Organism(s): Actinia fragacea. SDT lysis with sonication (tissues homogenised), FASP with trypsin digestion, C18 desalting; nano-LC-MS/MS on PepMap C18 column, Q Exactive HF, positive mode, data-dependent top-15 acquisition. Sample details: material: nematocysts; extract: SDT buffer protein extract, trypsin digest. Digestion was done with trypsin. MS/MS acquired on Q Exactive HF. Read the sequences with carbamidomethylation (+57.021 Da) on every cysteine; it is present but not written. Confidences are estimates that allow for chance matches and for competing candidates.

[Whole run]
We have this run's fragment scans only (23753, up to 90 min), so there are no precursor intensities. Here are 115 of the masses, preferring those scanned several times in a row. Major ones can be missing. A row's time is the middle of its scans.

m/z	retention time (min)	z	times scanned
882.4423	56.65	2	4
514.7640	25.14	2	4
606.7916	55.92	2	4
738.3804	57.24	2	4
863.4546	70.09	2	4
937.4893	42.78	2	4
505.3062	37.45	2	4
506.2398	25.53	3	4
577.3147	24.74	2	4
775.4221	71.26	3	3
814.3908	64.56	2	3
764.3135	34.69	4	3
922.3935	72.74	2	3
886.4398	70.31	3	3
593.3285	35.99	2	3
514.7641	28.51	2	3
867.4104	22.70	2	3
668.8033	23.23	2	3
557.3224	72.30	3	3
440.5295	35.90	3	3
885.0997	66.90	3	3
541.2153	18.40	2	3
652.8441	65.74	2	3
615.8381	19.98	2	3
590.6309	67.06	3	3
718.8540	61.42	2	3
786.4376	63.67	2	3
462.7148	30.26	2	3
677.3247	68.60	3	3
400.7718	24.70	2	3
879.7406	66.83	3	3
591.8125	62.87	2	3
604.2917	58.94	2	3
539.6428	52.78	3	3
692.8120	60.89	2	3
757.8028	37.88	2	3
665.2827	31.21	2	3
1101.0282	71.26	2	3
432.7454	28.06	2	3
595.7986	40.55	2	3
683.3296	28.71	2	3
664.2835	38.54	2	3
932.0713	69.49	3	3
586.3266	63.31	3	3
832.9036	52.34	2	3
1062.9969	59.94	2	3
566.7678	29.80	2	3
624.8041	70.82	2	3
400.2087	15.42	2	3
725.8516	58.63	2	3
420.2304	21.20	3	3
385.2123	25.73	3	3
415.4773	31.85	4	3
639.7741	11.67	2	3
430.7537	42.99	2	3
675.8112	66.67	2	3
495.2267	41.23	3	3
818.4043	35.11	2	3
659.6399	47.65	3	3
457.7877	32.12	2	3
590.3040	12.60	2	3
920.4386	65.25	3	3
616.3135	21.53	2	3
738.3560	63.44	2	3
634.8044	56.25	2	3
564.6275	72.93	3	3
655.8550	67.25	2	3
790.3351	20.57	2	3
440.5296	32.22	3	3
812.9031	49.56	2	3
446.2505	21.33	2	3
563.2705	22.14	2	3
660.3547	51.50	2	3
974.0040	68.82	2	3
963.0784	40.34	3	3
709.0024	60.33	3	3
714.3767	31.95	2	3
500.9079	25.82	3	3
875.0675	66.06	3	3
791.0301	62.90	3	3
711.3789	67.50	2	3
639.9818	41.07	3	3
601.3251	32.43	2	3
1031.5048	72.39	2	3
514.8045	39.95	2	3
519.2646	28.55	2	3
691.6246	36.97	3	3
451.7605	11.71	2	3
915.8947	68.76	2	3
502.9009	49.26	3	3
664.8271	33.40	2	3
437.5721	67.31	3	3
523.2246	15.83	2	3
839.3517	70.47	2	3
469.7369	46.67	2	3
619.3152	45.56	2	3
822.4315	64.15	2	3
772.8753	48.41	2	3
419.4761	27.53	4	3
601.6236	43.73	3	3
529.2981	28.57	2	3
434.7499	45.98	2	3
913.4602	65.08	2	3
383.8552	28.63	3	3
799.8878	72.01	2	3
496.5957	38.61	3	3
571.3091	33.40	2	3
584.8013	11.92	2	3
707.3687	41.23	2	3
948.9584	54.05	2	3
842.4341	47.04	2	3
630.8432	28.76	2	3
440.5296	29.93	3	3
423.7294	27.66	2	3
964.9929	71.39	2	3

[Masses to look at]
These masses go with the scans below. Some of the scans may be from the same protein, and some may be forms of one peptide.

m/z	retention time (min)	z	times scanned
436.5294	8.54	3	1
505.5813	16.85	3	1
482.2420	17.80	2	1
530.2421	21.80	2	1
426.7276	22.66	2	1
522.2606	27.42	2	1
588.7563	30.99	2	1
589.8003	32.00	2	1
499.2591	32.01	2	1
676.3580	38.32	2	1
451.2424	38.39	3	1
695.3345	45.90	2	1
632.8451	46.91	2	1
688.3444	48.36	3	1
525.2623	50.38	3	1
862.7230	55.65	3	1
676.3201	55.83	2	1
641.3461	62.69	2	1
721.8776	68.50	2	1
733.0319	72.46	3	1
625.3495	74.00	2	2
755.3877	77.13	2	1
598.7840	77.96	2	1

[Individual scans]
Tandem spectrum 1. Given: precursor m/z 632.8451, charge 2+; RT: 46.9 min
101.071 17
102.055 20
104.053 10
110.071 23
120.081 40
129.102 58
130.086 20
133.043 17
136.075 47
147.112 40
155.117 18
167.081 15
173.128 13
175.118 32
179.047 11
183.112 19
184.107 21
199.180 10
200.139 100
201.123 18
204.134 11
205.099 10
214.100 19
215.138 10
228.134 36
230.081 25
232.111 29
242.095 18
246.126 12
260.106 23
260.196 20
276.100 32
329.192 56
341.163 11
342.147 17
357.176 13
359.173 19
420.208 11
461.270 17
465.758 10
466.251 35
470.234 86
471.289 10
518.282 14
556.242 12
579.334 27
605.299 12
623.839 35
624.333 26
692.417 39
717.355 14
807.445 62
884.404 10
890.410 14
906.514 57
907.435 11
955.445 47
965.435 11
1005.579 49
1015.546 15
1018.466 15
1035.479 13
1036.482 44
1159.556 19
Fragment ions: 175.118 = y1 +R, 329.192 = y3 +PG, 466.251 = y4 +H, 579.334 = y5 +L, 692.417 = y6 +I, 807.445 = y7 +D, 906.514 = y8 +V, 1005.579 = y9 +V, 260.106 = b2 +QM, 359.173 = b3 +V, 242.095 = b2-H2O, 341.163 = b3-H2O, 342.147 = b3-NH3, 556.242 = b5-NH3, 101.071 = a1, 232.111 = a2, 623.839 = prec-H2O++, 624.333 = prec-NH3++, 104.053 = immonium M, 110.071 = immonium H
Candidate sequences:
  QMVVDILHPGR (99%)
Protein: 40S ribosomal protein S24 (LOC116302886, A0A6P8IMU6, Actinia tenebrosa)

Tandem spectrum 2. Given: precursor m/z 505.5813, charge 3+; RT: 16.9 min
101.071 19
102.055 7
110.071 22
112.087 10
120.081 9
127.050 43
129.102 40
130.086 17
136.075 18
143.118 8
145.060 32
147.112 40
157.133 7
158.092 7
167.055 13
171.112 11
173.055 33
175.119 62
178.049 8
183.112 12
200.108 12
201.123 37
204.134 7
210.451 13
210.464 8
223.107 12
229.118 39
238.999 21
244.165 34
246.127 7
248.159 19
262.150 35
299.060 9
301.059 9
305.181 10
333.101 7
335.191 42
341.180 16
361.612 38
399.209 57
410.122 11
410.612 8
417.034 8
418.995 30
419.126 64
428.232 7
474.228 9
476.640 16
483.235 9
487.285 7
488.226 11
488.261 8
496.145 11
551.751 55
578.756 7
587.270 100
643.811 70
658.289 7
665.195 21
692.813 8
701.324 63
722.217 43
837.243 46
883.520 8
Fragment ions: 175.119 = y1 +R, 551.751 = y10++, 587.270 = y11++ +A, 643.811 = y12++ +I, 701.324 = y13++ +D, 229.118 = b2 +ID, 158.092 = y1-NH3, 428.232 = y3-H2O, 658.289 = y6-NH3, 578.756 = y11-NH3++, 692.813 = y13-NH3++, 201.123 = a2, 101.071 = immonium Q, 112.087 = immonium R-NH3
Candidate sequences:
  IDIAGQNQGGDRDR (90%)
Protein: Eukaryotic translation initiation factor 4B-like isoform X1 (LOC116299322, A0A6P8I5I8, Actinia tenebrosa)

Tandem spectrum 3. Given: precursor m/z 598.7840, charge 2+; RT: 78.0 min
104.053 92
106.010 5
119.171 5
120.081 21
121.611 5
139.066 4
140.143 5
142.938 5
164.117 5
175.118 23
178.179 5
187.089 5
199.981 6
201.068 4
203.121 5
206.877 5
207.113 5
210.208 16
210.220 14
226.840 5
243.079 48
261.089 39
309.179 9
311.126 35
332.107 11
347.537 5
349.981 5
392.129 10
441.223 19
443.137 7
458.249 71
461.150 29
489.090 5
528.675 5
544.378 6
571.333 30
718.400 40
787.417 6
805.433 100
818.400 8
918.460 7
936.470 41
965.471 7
Fragment ions: 175.118 = y1 +R, 458.249 = y3 +PW, 571.333 = y4 +L, 718.400 = y5 +F, 805.433 = y6 +S, 936.470 = y7 +M, 261.089 = b2 +[+42.0106]-SM, 392.129 = b3 +M, 441.223 = y3-NH3, 787.417 = y6-H2O, 918.460 = y7-H2O, 243.079 = b2-H2O, 461.150 = b4-H2O, 104.053 = immonium M, 120.081 = immonium F
Candidate sequences:
  [+42.0106]-SMMSFLPWR (99%)
Protein: Uncharacterized protein LOC116307512 (LOC116307512, A0A6P8J9Z6, Actinia tenebrosa)

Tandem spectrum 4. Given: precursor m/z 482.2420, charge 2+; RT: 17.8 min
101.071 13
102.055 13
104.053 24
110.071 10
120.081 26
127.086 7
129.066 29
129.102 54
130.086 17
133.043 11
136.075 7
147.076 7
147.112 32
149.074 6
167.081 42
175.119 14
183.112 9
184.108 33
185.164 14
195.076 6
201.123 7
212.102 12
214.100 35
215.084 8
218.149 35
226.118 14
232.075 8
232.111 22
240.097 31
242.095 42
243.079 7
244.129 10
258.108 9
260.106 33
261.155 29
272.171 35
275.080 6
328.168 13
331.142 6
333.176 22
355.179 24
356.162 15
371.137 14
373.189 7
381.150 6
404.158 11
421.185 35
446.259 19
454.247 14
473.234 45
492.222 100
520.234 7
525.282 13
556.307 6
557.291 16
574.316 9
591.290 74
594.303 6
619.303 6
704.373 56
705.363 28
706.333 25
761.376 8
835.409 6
Fragment ions: 147.112 = y1 +K, 261.155 = y2 +N, 421.185 = y3 +C, 492.222 = y4 +A, 591.290 = y5 +V, 704.373 = y6 +I, 835.409 = y7 +M, 260.106 = b2 +QM, 373.189 = b3 +I, 129.102 = y1-H2O, 130.086 = y1-NH3, 244.129 = y2-NH3, 404.158 = y3-NH3, 242.095 = b2-H2O, 243.079 = b2-NH3, 355.179 = b3-H2O, 356.162 = b3-NH3, 454.247 = b4-H2O, 525.282 = b5-H2O, 101.071 = a1, 232.111 = a2, 473.234 = prec-H2O++, 232.075 = int(AC), 275.080 = int(CN), 331.142 = int(VAC), 104.053 = immonium M, 133.043 = immonium C(cam)
Candidate sequences:
  QMIVACNK (99%)
Protein: Elongation factor 1-alpha (LOC116294151, A0A6P8HMH9, Actinia tenebrosa)

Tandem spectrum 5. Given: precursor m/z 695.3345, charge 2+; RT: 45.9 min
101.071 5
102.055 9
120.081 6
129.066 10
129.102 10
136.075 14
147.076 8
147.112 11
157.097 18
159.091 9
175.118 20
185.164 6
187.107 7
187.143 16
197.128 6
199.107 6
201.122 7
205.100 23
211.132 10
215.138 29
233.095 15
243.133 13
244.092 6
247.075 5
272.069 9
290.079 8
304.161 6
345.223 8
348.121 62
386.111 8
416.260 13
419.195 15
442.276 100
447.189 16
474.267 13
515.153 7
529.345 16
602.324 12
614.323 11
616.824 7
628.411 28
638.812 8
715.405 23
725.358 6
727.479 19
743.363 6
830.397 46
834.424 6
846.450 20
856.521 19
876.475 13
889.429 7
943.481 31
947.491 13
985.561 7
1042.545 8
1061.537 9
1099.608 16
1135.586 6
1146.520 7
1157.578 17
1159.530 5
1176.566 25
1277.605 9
Fragment ions: 175.118 = y1 +R, 345.223 = y3 +GL, 442.276 = y4 +P, 614.323 = y6 +GD, 743.363 = y7 +E, 830.397 = y8 +S, 943.481 = y9 +I, 1042.545 = y10 +V, 1157.578 = y11 +D, 233.095 = b2 +TM, 348.121 = b3 +D, 447.189 = b4 +V, 725.358 = y7-H2O, 205.100 = a2, 419.195 = a4, 102.055 = immonium E
Candidate sequences:
  TMDVISEGDPGLR (99%)
Protein: Protein FAM114A2-like (LOC116308794, A0A6P8J5Y7, Actinia tenebrosa)

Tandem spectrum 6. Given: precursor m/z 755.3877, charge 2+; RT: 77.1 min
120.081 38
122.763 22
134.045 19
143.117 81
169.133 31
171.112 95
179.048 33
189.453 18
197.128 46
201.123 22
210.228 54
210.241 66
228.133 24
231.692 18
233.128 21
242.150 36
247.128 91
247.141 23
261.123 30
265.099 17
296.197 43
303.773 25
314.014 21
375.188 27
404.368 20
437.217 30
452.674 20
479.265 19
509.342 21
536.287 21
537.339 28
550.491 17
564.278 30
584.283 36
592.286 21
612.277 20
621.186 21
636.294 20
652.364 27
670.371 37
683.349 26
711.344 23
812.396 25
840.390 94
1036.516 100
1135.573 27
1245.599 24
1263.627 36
Fragment ions: 134.045 = y1 +D, 247.128 = y2 +L, 375.188 = y4 +AG, 670.371 = y7 +PVV, 612.277 = b5, 711.344 = b6 +V, 840.390 = b7 +E, 1036.516 = b9 +PV, 1135.573 = b10 +V, 1263.627 = b12 +AG, 652.364 = y7-H2O, 1245.599 = b12-H2O, 584.283 = a5, 683.349 = a6, 812.396 = a7, 228.133 = int(VAG), 242.150 = int(AGL), 296.197 = int(PVV), 537.339 = int(PVVAGL), 120.081 = immonium F
Candidate sequences:
  FGPYFVEPVVAGLD (99%)
Protein: Proteasome subunit beta (LOC116295665, A0A6P8HVM2, Actinia tenebrosa)

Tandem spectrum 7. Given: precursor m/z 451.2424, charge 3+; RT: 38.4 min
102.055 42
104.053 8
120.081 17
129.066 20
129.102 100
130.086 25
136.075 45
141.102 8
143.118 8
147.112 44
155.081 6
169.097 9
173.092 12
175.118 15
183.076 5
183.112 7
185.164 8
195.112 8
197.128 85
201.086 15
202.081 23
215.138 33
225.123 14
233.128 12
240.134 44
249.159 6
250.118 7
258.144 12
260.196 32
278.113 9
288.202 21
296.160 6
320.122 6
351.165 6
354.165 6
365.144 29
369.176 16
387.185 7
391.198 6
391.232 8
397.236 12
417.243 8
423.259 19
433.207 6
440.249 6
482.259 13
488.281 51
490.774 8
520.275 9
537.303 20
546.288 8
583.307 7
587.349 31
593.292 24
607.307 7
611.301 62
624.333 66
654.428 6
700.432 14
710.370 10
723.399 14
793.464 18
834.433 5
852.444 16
Fragment ions: 147.112 = y1 +K, 260.196 = y2 +L, 423.259 = y3 +Y, 537.303 = y4 +N, 624.333 = y5 +S, 723.399 = y6 +V, 852.444 = y7 +E, 490.774 = y8++ +K, 129.102 = y1-H2O, 130.086 = y1-NH3, 520.275 = y4-NH3, 607.307 = y5-NH3, 834.433 = y7-H2O, 546.288 = y9-H2O++, 225.123 = b2-H2O, 354.165 = b3-H2O, 482.259 = b4-H2O, 611.301 = b5-H2O, 710.370 = b6-H2O, 102.055 = a1, 215.138 = a2, 202.081 = int(SN), 240.134 = int(EK-H2O), 250.118 = int(NY-CO), 258.144 = int(EK), 278.113 = int(NY), 365.144 = int(SNY), 369.176 = int(EKE-H2O), 387.185 = int(EKE), 391.198 = int(NYL), 136.075 = immonium Y
Candidate sequences:
  EIEKEVSNYLK (99%)
Protein: Elongation factor 1-alpha (LOC116294151, A0A6P8HMH9, Actinia tenebrosa)

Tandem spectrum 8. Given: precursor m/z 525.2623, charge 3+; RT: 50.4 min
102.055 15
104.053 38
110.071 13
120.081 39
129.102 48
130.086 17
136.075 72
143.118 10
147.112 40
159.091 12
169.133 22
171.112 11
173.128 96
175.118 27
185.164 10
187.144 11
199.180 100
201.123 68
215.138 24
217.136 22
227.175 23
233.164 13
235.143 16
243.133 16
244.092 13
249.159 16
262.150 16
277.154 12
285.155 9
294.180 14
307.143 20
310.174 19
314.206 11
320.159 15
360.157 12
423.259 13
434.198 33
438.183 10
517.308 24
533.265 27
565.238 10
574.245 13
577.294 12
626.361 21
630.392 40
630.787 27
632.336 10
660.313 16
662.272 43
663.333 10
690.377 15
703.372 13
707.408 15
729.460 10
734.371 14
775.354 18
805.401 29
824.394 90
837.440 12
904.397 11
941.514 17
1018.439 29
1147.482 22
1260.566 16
Fragment ions: 147.112 = y1 +K, 307.143 = y2 +C, 438.183 = y3 +M, 662.272 = y5 +HS, 775.354 = y6 +I, 904.397 = y7 +E, 1018.439 = y8 +N, 1147.482 = y9 +E, 574.245 = y9++, 1260.566 = y10 +L, 630.787 = y10++, 201.123 = b2 +IS, 314.206 = b3 +I, 129.102 = y1-H2O, 130.086 = y1-NH3, 565.238 = y9-H2O++, 173.128 = a2, 102.055 = immonium E, 104.053 = immonium M, 110.071 = immonium H
Candidate sequences:
  ISILENEIHSMCK (99%)
Protein: Tropomyosin-1-like (LOC116307355, A0A6P8J928, Actinia tenebrosa)

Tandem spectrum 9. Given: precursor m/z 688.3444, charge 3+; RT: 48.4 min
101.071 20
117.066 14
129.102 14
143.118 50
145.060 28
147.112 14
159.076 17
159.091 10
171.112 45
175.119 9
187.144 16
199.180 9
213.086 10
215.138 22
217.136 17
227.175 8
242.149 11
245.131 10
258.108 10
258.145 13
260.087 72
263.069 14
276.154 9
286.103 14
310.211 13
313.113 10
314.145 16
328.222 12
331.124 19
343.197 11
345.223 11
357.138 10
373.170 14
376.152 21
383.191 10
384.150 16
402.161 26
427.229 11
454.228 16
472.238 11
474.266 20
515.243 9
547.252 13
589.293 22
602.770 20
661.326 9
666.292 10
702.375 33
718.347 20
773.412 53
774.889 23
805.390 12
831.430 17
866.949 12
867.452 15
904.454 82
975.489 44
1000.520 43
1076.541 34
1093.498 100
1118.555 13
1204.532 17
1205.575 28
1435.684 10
Fragment ions: none made
Candidate sequences: not identified

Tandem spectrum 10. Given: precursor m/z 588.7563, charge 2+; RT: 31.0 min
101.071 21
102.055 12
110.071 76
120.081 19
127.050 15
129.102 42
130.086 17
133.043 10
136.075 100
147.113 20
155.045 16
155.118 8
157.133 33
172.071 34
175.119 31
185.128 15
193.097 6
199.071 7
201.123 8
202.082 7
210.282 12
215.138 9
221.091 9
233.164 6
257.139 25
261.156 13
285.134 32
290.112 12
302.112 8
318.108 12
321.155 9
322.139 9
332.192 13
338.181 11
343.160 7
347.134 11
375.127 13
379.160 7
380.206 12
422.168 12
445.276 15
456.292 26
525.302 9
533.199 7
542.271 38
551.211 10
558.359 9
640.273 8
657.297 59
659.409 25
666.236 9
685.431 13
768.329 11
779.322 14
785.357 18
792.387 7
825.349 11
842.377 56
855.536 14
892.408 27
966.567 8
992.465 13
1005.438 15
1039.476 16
Fragment ions: 175.119 = y1 +R, 338.181 = y2 +Y, 542.271 = y4 +GF, 657.297 = y5 +N[+0.9840], 785.357 = y6 +Q, 842.377 = y7 +G, 1005.438 = y8 +Y, 172.071 = b2 +GN, 321.155 = y2-NH3, 640.273 = y5-NH3, 768.329 = y6-NH3, 825.349 = y7-NH3, 155.045 = b2-NH3, 318.108 = b3-NH3, 375.127 = b4-NH3, 101.071 = immonium Q, 120.081 = immonium F, 136.075 = immonium Y
Candidate sequences:
  GNYGQN[+0.9840]GFYR (99%)
Protein: Aminopeptidase (LOC116295370, A0A6P8I2F1, Actinia tenebrosa)

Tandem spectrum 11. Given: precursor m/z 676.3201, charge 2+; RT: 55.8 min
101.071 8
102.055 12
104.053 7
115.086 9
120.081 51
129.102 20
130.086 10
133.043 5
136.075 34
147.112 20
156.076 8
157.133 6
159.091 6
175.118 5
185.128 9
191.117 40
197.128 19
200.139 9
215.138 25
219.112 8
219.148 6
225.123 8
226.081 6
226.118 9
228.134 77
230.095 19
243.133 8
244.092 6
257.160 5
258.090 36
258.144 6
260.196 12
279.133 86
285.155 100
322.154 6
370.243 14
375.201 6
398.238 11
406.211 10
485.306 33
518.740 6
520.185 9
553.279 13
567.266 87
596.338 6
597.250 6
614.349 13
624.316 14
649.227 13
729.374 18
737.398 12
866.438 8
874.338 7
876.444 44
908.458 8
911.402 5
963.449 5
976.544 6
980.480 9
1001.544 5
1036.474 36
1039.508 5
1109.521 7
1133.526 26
Fragment ions: 147.112 = y1 +K, 260.196 = y2 +L, 485.306 = y4 +PQ, 614.349 = y5 +E, 729.374 = y6 +D, 876.444 = y7 +F, 1036.474 = y8 +C, 518.740 = y8++, 1133.526 = y9 +P, 567.266 = y9++, 219.112 = b2 +AF, 129.102 = y1-H2O, 130.086 = y1-NH3, 370.243 = y3-H2O, 596.338 = y5-H2O, 191.117 = a2, 520.185 = int(PCFD), 649.227 = int(PCFDE), 101.071 = immonium Q, 102.055 = immonium E, 120.081 = immonium F, 133.043 = immonium C(cam)
Candidate sequences:
  AFPCFDEPQLK (99%)
Protein: Aminopeptidase (LOC116295370, A0A6P8I2F1, Actinia tenebrosa)

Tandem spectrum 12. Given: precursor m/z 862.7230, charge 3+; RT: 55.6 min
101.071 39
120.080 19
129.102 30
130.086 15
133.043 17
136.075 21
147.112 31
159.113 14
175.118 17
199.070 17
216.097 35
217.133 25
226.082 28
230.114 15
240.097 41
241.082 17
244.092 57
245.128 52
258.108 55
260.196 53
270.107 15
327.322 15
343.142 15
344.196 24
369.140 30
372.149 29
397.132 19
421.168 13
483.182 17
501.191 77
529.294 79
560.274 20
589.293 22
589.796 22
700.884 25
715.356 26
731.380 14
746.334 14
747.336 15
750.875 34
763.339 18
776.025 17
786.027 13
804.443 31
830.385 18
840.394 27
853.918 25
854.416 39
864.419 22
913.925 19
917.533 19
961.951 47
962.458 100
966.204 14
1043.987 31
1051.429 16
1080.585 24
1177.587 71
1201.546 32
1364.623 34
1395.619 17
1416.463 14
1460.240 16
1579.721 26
Fragment ions: 147.112 = y1 +K, 260.196 = y2 +L, 529.294 = y5 +PGD, 715.356 = y7 +GE, 830.385 = y8 +D, 1177.587 = y11 +PHI, 589.293 = y11++, 1579.721 = y15, 961.951 = y18++ +PFV, 244.092 = b2 +NE, 372.149 = b3 +Q, 501.191 = b4 +E, 129.102 = y1-H2O, 130.086 = y1-NH3, 226.082 = b2-H2O, 483.182 = b4-H2O, 216.097 = a2, 270.107 = int(PGD), 344.196 = int(PFV), 421.168 = int(QEY), 101.071 = immonium Q, 120.080 = immonium F, 136.075 = immonium Y, 589.796 = y11++ isotope, 962.458 = y18++ isotope
Candidate sequences:
  NEQEYPFVSEGEPHIDGEPGDLK (99%)
Protein: DnaJ homolog subfamily B member 11-like (LOC116302003, A0A6P8IKS8, Actinia tenebrosa)

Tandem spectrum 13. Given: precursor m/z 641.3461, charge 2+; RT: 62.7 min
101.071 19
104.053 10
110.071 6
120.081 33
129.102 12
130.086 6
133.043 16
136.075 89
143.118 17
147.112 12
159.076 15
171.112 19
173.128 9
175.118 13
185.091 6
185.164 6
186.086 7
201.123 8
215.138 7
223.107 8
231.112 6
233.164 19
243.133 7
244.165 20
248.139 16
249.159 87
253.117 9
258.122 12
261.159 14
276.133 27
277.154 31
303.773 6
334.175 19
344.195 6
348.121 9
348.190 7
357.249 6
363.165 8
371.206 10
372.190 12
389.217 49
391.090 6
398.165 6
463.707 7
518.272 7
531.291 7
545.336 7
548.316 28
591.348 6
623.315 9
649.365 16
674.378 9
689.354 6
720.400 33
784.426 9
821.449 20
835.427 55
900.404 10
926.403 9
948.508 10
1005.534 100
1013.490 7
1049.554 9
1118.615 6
Fragment ions: 175.118 = y1 +R, 548.316 = y4 +PYL, 649.365 = y5 +T, 720.400 = y6 +A, 835.427 = y7 +D, 948.508 = y8 +L, 1005.534 = y9 +G, 1118.615 = y10 +L, 277.154 = b2 +YL, 334.175 = b3 +G, 531.291 = y4-NH3, 249.159 = a2, 143.118 = int(LG-CO), 171.112 = int(LG), 136.075 = immonium Y
Candidate sequences:
  YLGLDATPYLR (99%)
Protein: Deoxyribonuclease TATDN1 (LOC116291154, A0A6P8HN93, Actinia tenebrosa)

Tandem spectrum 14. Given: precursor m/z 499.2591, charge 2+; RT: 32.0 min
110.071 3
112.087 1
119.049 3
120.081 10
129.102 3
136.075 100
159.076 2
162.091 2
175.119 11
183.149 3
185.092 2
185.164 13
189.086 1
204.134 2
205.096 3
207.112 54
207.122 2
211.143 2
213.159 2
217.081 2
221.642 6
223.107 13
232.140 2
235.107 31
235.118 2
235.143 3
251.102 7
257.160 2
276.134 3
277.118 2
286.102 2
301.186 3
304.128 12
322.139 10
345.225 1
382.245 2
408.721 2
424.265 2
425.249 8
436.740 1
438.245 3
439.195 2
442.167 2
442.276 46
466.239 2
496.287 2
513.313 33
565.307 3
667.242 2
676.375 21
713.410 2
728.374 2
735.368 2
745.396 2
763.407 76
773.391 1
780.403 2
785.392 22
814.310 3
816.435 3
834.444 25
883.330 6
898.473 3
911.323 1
Fragment ions: 175.119 = y1 +R, 232.140 = y2 +G, 345.225 = y3 +L, 442.276 = y4 +P, 221.642 = y4++, 513.313 = y5 +A, 257.160 = y5++, 676.375 = y6 +Y, 763.407 = y7 +S, 834.444 = y8 +A, 235.107 = b2 +YA, 322.139 = b3 +S, 424.265 = y4-H2O, 425.249 = y4-NH3, 496.287 = y5-NH3, 745.396 = y7-H2O, 816.435 = y8-H2O, 408.721 = y8-H2O++, 304.128 = b3-H2O, 207.112 = a2, 159.076 = int(AS), 183.149 = int(PL-CO), 211.143 = int(PL), 223.107 = int(SY-CO), 251.102 = int(SY), 112.087 = immonium R-NH3, 136.075 = immonium Y
Candidate sequences:
  YASYAPLGR (99%)
Protein: Elongation factor 1-alpha (LOC116294151, A0A6P8HMH9, Actinia tenebrosa)

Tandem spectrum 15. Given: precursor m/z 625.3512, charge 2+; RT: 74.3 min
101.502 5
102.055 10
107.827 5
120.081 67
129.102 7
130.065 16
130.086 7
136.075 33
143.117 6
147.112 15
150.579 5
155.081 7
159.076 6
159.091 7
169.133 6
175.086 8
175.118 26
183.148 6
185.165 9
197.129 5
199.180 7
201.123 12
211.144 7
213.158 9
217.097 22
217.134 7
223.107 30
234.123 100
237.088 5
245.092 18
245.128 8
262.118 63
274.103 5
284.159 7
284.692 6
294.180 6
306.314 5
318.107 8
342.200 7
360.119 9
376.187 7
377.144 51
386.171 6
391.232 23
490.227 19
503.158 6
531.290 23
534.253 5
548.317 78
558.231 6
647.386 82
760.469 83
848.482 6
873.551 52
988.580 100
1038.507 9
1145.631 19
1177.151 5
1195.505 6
Fragment ions: 175.118 = y1 +R, 548.317 = y4 +PLY, 647.386 = y5 +V, 760.469 = y6 +I, 873.551 = y7 +L, 988.580 = y8 +D, 262.118 = b2 +NF, 377.144 = b3 +D, 490.227 = b4 +L, 531.290 = y4-NH3, 245.092 = b2-NH3, 360.119 = b3-NH3, 234.123 = a2, 169.133 = int(VP-CO), 183.148 = int(PL-CO), 185.165 = int(IV-CO), 197.129 = int(VP), 211.144 = int(PL), 213.158 = int(IV), 342.200 = int(DLI), 376.187 = int(FDL), 120.081 = immonium F, 136.075 = immonium Y
Candidate sequences:
  NFDLIVPLYR (99%)
Protein: Exocyst complex component 7 (LOC116302063, A0A6P8IK38, Actinia tenebrosa)

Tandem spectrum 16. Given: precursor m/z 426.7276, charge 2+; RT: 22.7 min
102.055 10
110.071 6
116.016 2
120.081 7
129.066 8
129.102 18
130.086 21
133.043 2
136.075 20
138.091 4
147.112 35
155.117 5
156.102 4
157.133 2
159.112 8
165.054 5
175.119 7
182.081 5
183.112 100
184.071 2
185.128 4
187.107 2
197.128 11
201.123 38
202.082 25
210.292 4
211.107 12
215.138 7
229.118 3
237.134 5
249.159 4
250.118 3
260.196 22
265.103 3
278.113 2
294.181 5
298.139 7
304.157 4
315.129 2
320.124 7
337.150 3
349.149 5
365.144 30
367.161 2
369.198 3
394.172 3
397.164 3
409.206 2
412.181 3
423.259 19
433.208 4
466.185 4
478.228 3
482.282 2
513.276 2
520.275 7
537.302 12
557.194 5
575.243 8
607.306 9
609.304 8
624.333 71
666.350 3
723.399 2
Against scan 7, the neutral mass is about 499.26 Da lighter. Recurring here: scan 7's y1, y2, y3, y4, y5 and y6.
Fragment ions: 147.112 = y1 +K, 260.196 = y2 +L, 423.259 = y3 +Y, 537.302 = y4 +N, 624.333 = y5 +S, 723.399 = y6 +V, 229.118 = b2 +EV, 129.102 = y1-H2O, 130.086 = y1-NH3, 520.275 = y4-NH3, 607.306 = y5-NH3, 304.157 = y5-NH3++, 211.107 = b2-H2O, 298.139 = b3-H2O, 412.181 = b4-H2O, 575.243 = b5-H2O, 102.055 = a1, 201.123 = a2, 159.112 = int(VS-CO), 184.071 = int(SN-H2O), 187.107 = int(VS), 202.082 = int(SN), 250.118 = int(NY-CO), 278.113 = int(NY), 365.144 = int(SNY), 478.228 = int(SNYL), 136.075 = immonium Y
Candidate sequences:
  EVSNYLK (98%)
Protein: Elongation factor 1-alpha (LOC116294151, A0A6P8HMH9, Actinia tenebrosa)

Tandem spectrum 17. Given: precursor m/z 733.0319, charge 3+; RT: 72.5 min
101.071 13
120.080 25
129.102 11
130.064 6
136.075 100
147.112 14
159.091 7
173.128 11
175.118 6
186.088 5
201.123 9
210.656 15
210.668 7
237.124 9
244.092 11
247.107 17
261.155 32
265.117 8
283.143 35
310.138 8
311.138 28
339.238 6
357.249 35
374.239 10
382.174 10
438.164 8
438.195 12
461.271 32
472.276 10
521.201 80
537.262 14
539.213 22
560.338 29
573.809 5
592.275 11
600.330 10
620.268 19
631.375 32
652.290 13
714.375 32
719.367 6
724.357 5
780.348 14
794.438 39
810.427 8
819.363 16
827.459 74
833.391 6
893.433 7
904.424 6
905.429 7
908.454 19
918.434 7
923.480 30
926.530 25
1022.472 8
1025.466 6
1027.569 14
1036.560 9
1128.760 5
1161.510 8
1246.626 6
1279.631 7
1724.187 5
Fragment ions: 147.112 = y1 +K, 261.155 = y3 +GG, 374.239 = y4 +I, 461.271 = y5 +S, 560.338 = y6 +V, 631.375 = y7 +A, 794.438 = y8 +Y, 923.480 = y9 +E, 1036.560 = y10 +L, 908.454 = y17++, 311.138 = b2 +FY, 382.174 = b3 +A, 819.363 = b7, 918.434 = b8 +V, 1161.510 = b10 +DQ, 129.102 = y1-H2O, 573.809 = y11-H2O++, 283.143 = a2, 173.128 = int(SI-CO), 201.123 = int(SI), 244.092 = int(DQ), 310.138 = int(PPD), 438.195 = int(PPDQ), 537.262 = int(PPDQV), 652.290 = int(PPDQVD), 101.071 = immonium Q, 120.080 = immonium F, 136.075 = immonium Y
Candidate sequences:
  FYAPPDQVDQLEYAVSIGGK (99%)
Protein: Aminopeptidase (LOC116295370, A0A6P8I2F1, Actinia tenebrosa)

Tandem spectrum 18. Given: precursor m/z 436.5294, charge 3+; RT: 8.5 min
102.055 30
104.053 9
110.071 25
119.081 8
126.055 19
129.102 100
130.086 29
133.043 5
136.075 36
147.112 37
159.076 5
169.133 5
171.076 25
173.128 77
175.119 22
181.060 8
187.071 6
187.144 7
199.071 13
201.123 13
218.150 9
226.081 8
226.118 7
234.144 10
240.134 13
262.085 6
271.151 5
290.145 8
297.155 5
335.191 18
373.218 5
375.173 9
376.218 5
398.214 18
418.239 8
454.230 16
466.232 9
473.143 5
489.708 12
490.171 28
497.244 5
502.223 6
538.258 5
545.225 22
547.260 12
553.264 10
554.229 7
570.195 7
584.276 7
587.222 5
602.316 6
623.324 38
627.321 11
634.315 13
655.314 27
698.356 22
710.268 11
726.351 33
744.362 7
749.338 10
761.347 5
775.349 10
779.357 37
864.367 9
Fragment ions: 175.119 = y1 +R, 290.145 = y2 +D, 418.239 = y3 +K, 634.315 = y5 +SE, 749.338 = y6 +D, 375.173 = y6++, 864.367 = y7 +D, 489.708 = y8++ +N, 554.229 = y9++ +E, 201.123 = b2 +SL, 545.225 = y9-H2O++, 173.128 = a2, 102.055 = immonium E
Candidate sequences:
  SLENDDSEKDR (99%)
Protein: Tropomyosin-1-like (LOC116307355, A0A6P8J928, Actinia tenebrosa)

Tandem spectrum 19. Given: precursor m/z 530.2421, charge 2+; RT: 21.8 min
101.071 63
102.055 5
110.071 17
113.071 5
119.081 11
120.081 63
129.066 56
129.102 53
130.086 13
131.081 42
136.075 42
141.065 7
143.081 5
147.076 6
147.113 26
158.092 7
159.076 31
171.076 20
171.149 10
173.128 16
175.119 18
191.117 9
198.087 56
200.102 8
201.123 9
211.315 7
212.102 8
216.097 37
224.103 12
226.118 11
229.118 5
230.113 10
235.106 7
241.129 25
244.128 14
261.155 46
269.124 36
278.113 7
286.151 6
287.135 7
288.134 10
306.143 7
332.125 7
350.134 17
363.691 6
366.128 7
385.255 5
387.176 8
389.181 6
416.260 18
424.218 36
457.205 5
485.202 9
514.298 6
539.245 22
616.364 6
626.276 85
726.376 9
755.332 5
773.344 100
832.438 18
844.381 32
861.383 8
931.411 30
Fragment ions: 147.113 = y1 +K, 261.155 = y2 +N, 424.218 = y3 +Y, 539.245 = y4 +D, 626.276 = y5 +S, 773.344 = y6 +F, 387.176 = y6++, 844.381 = y7 +A, 931.411 = y8 +S, 129.066 = b2 +GA, 216.097 = b3 +S, 287.135 = b4 +A, 129.102 = y1-H2O, 130.086 = y1-NH3, 244.128 = y2-NH3, 755.332 = y6-H2O, 457.205 = y8-H2O++, 198.087 = b3-H2O, 269.124 = b4-H2O, 101.071 = a2, 131.081 = int(AS-CO), 141.065 = int(AS-H2O), 159.076 = int(AS), 212.102 = int(ASA-H2O), 230.113 = int(ASA), 235.106 = int(FS), 278.113 = int(YN), 288.134 = int(SAF-H2O), 306.143 = int(SAF), 332.125 = int(FSD-H2O), 350.134 = int(FSD), 366.128 = int(SDY), 120.081 = immonium F, 136.075 = immonium Y
Candidate sequences:
  GASAFSDYNK (99%)
Protein: F-actin-capping protein subunit alpha (LOC116307558, A0A6P8JA57, Actinia tenebrosa)

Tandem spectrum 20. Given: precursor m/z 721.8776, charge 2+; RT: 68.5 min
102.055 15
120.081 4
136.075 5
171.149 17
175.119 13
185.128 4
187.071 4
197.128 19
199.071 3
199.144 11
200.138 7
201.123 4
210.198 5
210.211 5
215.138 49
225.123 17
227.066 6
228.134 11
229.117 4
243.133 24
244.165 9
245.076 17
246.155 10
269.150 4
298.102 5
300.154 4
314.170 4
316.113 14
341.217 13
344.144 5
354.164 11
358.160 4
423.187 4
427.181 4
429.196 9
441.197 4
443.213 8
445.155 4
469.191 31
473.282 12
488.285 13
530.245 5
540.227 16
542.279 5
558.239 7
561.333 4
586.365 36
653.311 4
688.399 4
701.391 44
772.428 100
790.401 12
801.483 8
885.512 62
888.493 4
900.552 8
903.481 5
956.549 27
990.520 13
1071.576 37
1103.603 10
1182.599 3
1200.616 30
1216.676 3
Fragment ions: 175.119 = y1 +R, 246.155 = y2 +A, 473.282 = y4 +NI, 586.365 = y5 +L, 701.391 = y6 +D, 772.428 = y7 +A, 885.512 = y8 +L, 956.549 = y9 +A, 1071.576 = y10 +D, 1200.616 = y11 +E, 243.133 = b2 +EL, 558.239 = b5 +EDA, 1182.599 = y11-H2O, 225.123 = b2-H2O, 354.164 = b3-H2O, 469.191 = b4-H2O, 540.227 = b5-H2O, 653.311 = b6-H2O, 102.055 = a1, 215.138 = a2, 530.245 = a5, 185.128 = int(AL), 187.071 = int(DA), 200.138 = int(LN-CO), 201.123 = int(DL-CO), 227.066 = int(ED-H2O), 228.134 = int(LN), 229.117 = int(DL), 245.076 = int(ED), 298.102 = int(EDA-H2O), 300.154 = int(DAL), 316.113 = int(EDA), 341.217 = int(LNI), 358.160 = int(LED), 429.196 = int(LEDA)
Candidate sequences:
  ELEDALADLNIAR (99%)
Protein: Tropomyosin-1-like (LOC116307355, A0A6P8J928, Actinia tenebrosa)

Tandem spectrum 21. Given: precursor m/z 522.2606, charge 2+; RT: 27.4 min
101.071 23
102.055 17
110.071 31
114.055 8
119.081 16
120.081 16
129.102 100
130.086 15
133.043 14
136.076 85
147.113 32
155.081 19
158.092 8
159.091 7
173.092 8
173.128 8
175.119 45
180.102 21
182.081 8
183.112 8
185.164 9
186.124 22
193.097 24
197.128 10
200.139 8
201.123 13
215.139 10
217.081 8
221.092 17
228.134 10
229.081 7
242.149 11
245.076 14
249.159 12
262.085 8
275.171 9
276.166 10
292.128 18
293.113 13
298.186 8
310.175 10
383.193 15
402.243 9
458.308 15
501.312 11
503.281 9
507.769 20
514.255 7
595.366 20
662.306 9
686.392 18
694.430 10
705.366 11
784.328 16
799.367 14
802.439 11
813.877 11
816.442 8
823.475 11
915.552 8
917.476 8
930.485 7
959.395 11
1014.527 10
Fragment ions: 175.119 = y1 +R, 402.243 = y3 +QV, 501.312 = y4 +V, 686.392 = y6 +GQ, 114.055 = b1 +[+42.0106]-A, 229.081 = b2 +D, 158.092 = y1-NH3, 101.071 = immonium Q, 102.055 = immonium E
Candidate sequences:
  [+42.0106]-ADEGQVQVR (90%)
Protein: Ribosome biogenesis protein WDR12 homolog (LOC116302966, A0A6P8IP47, Actinia tenebrosa)

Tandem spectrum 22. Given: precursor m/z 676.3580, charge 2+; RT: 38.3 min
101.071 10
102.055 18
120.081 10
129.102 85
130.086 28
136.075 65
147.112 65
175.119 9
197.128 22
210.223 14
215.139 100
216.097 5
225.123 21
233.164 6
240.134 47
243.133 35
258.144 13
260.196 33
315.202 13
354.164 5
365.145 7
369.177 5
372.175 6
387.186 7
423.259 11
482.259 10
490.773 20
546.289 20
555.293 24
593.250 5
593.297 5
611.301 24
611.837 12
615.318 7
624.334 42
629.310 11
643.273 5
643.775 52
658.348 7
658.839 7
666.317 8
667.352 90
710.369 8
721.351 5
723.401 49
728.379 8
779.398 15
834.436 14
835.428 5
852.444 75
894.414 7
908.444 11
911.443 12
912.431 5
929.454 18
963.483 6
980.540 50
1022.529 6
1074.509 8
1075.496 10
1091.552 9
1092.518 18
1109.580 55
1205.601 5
Same neutral mass as scan 7, at another charge and at about the same time. The peaks in common include that scan's y1, y2, y3, y5, y6, y7 and y8++.
Fragment ions: 147.112 = y1 +K, 260.196 = y2 +L, 423.259 = y3 +Y, 624.334 = y5 +SN, 723.401 = y6 +V, 852.444 = y7 +E, 980.540 = y8 +K, 490.773 = y8++, 1109.580 = y9 +E, 555.293 = y9++, 611.837 = y10++ +I, 243.133 = b2 +EI, 372.175 = b3 +E, 629.310 = b5 +KE, 728.379 = b6 +V, 929.454 = b8 +SN, 1092.518 = b9 +Y, 1205.601 = b10 +L, 129.102 = y1-H2O, 130.086 = y1-NH3, 834.436 = y7-H2O, 546.289 = y9-H2O++, 225.123 = b2-H2O, 354.164 = b3-H2O, 482.259 = b4-H2O, 611.301 = b5-H2O, 710.369 = b6-H2O, 911.443 = b8-H2O, 912.431 = b8-NH3, 1074.509 = b9-H2O, 1075.496 = b9-NH3, 102.055 = a1, 215.139 = a2, 667.352 = prec-H2O++, 240.134 = int(EK-H2O), 258.144 = int(EK), 365.145 = int(SNY), 369.177 = int(EKE-H2O), 387.186 = int(EKE), 136.075 = immonium Y
Candidate sequences:
  EIEKEVSNYLK (99%)
Protein: Elongation factor 1-alpha (LOC116294151, A0A6P8HMH9, Actinia tenebrosa)

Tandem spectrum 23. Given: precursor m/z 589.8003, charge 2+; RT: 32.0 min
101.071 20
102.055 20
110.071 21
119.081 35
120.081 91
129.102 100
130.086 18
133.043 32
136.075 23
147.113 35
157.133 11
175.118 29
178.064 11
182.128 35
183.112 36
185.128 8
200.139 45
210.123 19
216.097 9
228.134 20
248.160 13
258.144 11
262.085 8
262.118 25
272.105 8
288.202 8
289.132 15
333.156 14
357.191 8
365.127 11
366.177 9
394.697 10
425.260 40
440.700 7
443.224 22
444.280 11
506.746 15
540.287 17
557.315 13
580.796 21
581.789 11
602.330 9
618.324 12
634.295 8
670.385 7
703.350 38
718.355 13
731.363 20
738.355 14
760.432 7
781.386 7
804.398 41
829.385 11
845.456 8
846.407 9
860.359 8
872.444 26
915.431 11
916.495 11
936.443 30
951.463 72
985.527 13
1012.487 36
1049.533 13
Fragment ions: 175.118 = y1 +R, 288.202 = y2 +L, 425.260 = y3 +H, 540.287 = y4 +D, 703.350 = y5 +Y, 804.398 = y6 +T, 951.463 = y7 +F, 228.134 = b2 +QV, 210.123 = b2-H2O, 357.191 = b3-H2O, 101.071 = a1, 200.139 = a2, 580.796 = prec-H2O++, 366.177 = int(DHL), 110.071 = immonium H, 120.081 = immonium F, 136.075 = immonium Y
Candidate sequences:
  QVFTYDHLR (99%)
Protein: F-actin-capping protein subunit alpha (LOC116307558, A0A6P8JA57, Actinia tenebrosa)

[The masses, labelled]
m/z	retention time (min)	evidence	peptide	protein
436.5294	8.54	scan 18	SLENDDSEKDR	Tropomyosin-1-like (A0A6P8J928)
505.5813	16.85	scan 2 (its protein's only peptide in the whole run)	IDIAGQNQGGDRDR	Eukaryotic translation initiation factor 4B-like isoform X1 (A0A6P8I5I8) (rests on one peptide)
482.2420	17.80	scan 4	QMIVACNK	Elongation factor 1-alpha (A0A6P8HMH9)
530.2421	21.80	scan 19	GASAFSDYNK	F-actin-capping protein subunit alpha (A0A6P8JA57)
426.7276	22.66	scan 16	EVSNYLK	Elongation factor 1-alpha (A0A6P8HMH9)
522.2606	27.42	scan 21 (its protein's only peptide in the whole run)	[+42.0106]-ADEGQVQVR	Ribosome biogenesis protein WDR12 homolog (A0A6P8IP47) (rests on one peptide)
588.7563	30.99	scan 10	GNYGQN[+0.9840]GFYR	Aminopeptidase (A0A6P8I2F1)
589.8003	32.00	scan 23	QVFTYDHLR	F-actin-capping protein subunit alpha (A0A6P8JA57)
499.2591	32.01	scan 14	YASYAPLGR	Elongation factor 1-alpha (A0A6P8HMH9)
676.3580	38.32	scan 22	EIEKEVSNYLK	Elongation factor 1-alpha (A0A6P8HMH9)
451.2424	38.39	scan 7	EIEKEVSNYLK	Elongation factor 1-alpha (A0A6P8HMH9)
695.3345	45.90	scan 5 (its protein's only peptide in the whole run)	TMDVISEGDPGLR	Protein FAM114A2-like (A0A6P8J5Y7) (rests on one peptide)
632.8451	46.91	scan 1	QMVVDILHPGR	40S ribosomal protein S24 (A0A6P8IMU6)
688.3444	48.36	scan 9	unassigned	-
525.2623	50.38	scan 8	ISILENEIHSMCK	Tropomyosin-1-like (A0A6P8J928)
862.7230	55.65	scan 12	NEQEYPFVSEGEPHIDGEPGDLK	DnaJ homolog subfamily B member 11-like (A0A6P8IKS8)
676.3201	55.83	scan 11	AFPCFDEPQLK	Aminopeptidase (A0A6P8I2F1)
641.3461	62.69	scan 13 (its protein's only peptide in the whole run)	YLGLDATPYLR	Deoxyribonuclease TATDN1 (A0A6P8HN93) (rests on one peptide)
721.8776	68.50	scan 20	ELEDALADLNIAR	Tropomyosin-1-like (A0A6P8J928)
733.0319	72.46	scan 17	FYAPPDQVDQLEYAVSIGGK	Aminopeptidase (A0A6P8I2F1)
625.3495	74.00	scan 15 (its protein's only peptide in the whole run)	NFDLIVPLYR	Exocyst complex component 7 (A0A6P8IK38) (rests on one peptide)
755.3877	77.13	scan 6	FGPYFVEPVVAGLD	Proteasome subunit beta (A0A6P8HVM2)
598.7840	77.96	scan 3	[+42.0106]-SMMSFLPWR	Uncharacterized protein LOC116307512 (A0A6P8J9Z6)

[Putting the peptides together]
- Scans 4, 7, 14, 16 and 22: 4 peptides of Elongation factor 1-alpha (LOC116294151, A0A6P8HMH9, Actinia tenebrosa). These scans cover residues 155-162, 177-187 and 424-432 of its 471 residues.
- Scans 8, 18 and 20: 3 peptides of Tropomyosin-1-like (LOC116307355, A0A6P8J928, Actinia tenebrosa). These scans cover residues 75-85, 148-160 and 231-243 of its 244 residues.
- Scans 10, 11 and 17: 3 peptides of Aminopeptidase (LOC116295370, A0A6P8I2F1, Actinia tenebrosa). These scans cover residues 237-247, 315-334 and 606-615 of its 912 residues.
- Scans 19 and 23: 2 peptides of F-actin-capping protein subunit alpha (LOC116307558, A0A6P8JA57, Actinia tenebrosa). These scans cover residues 50-59 and 94-102 of its 289 residues.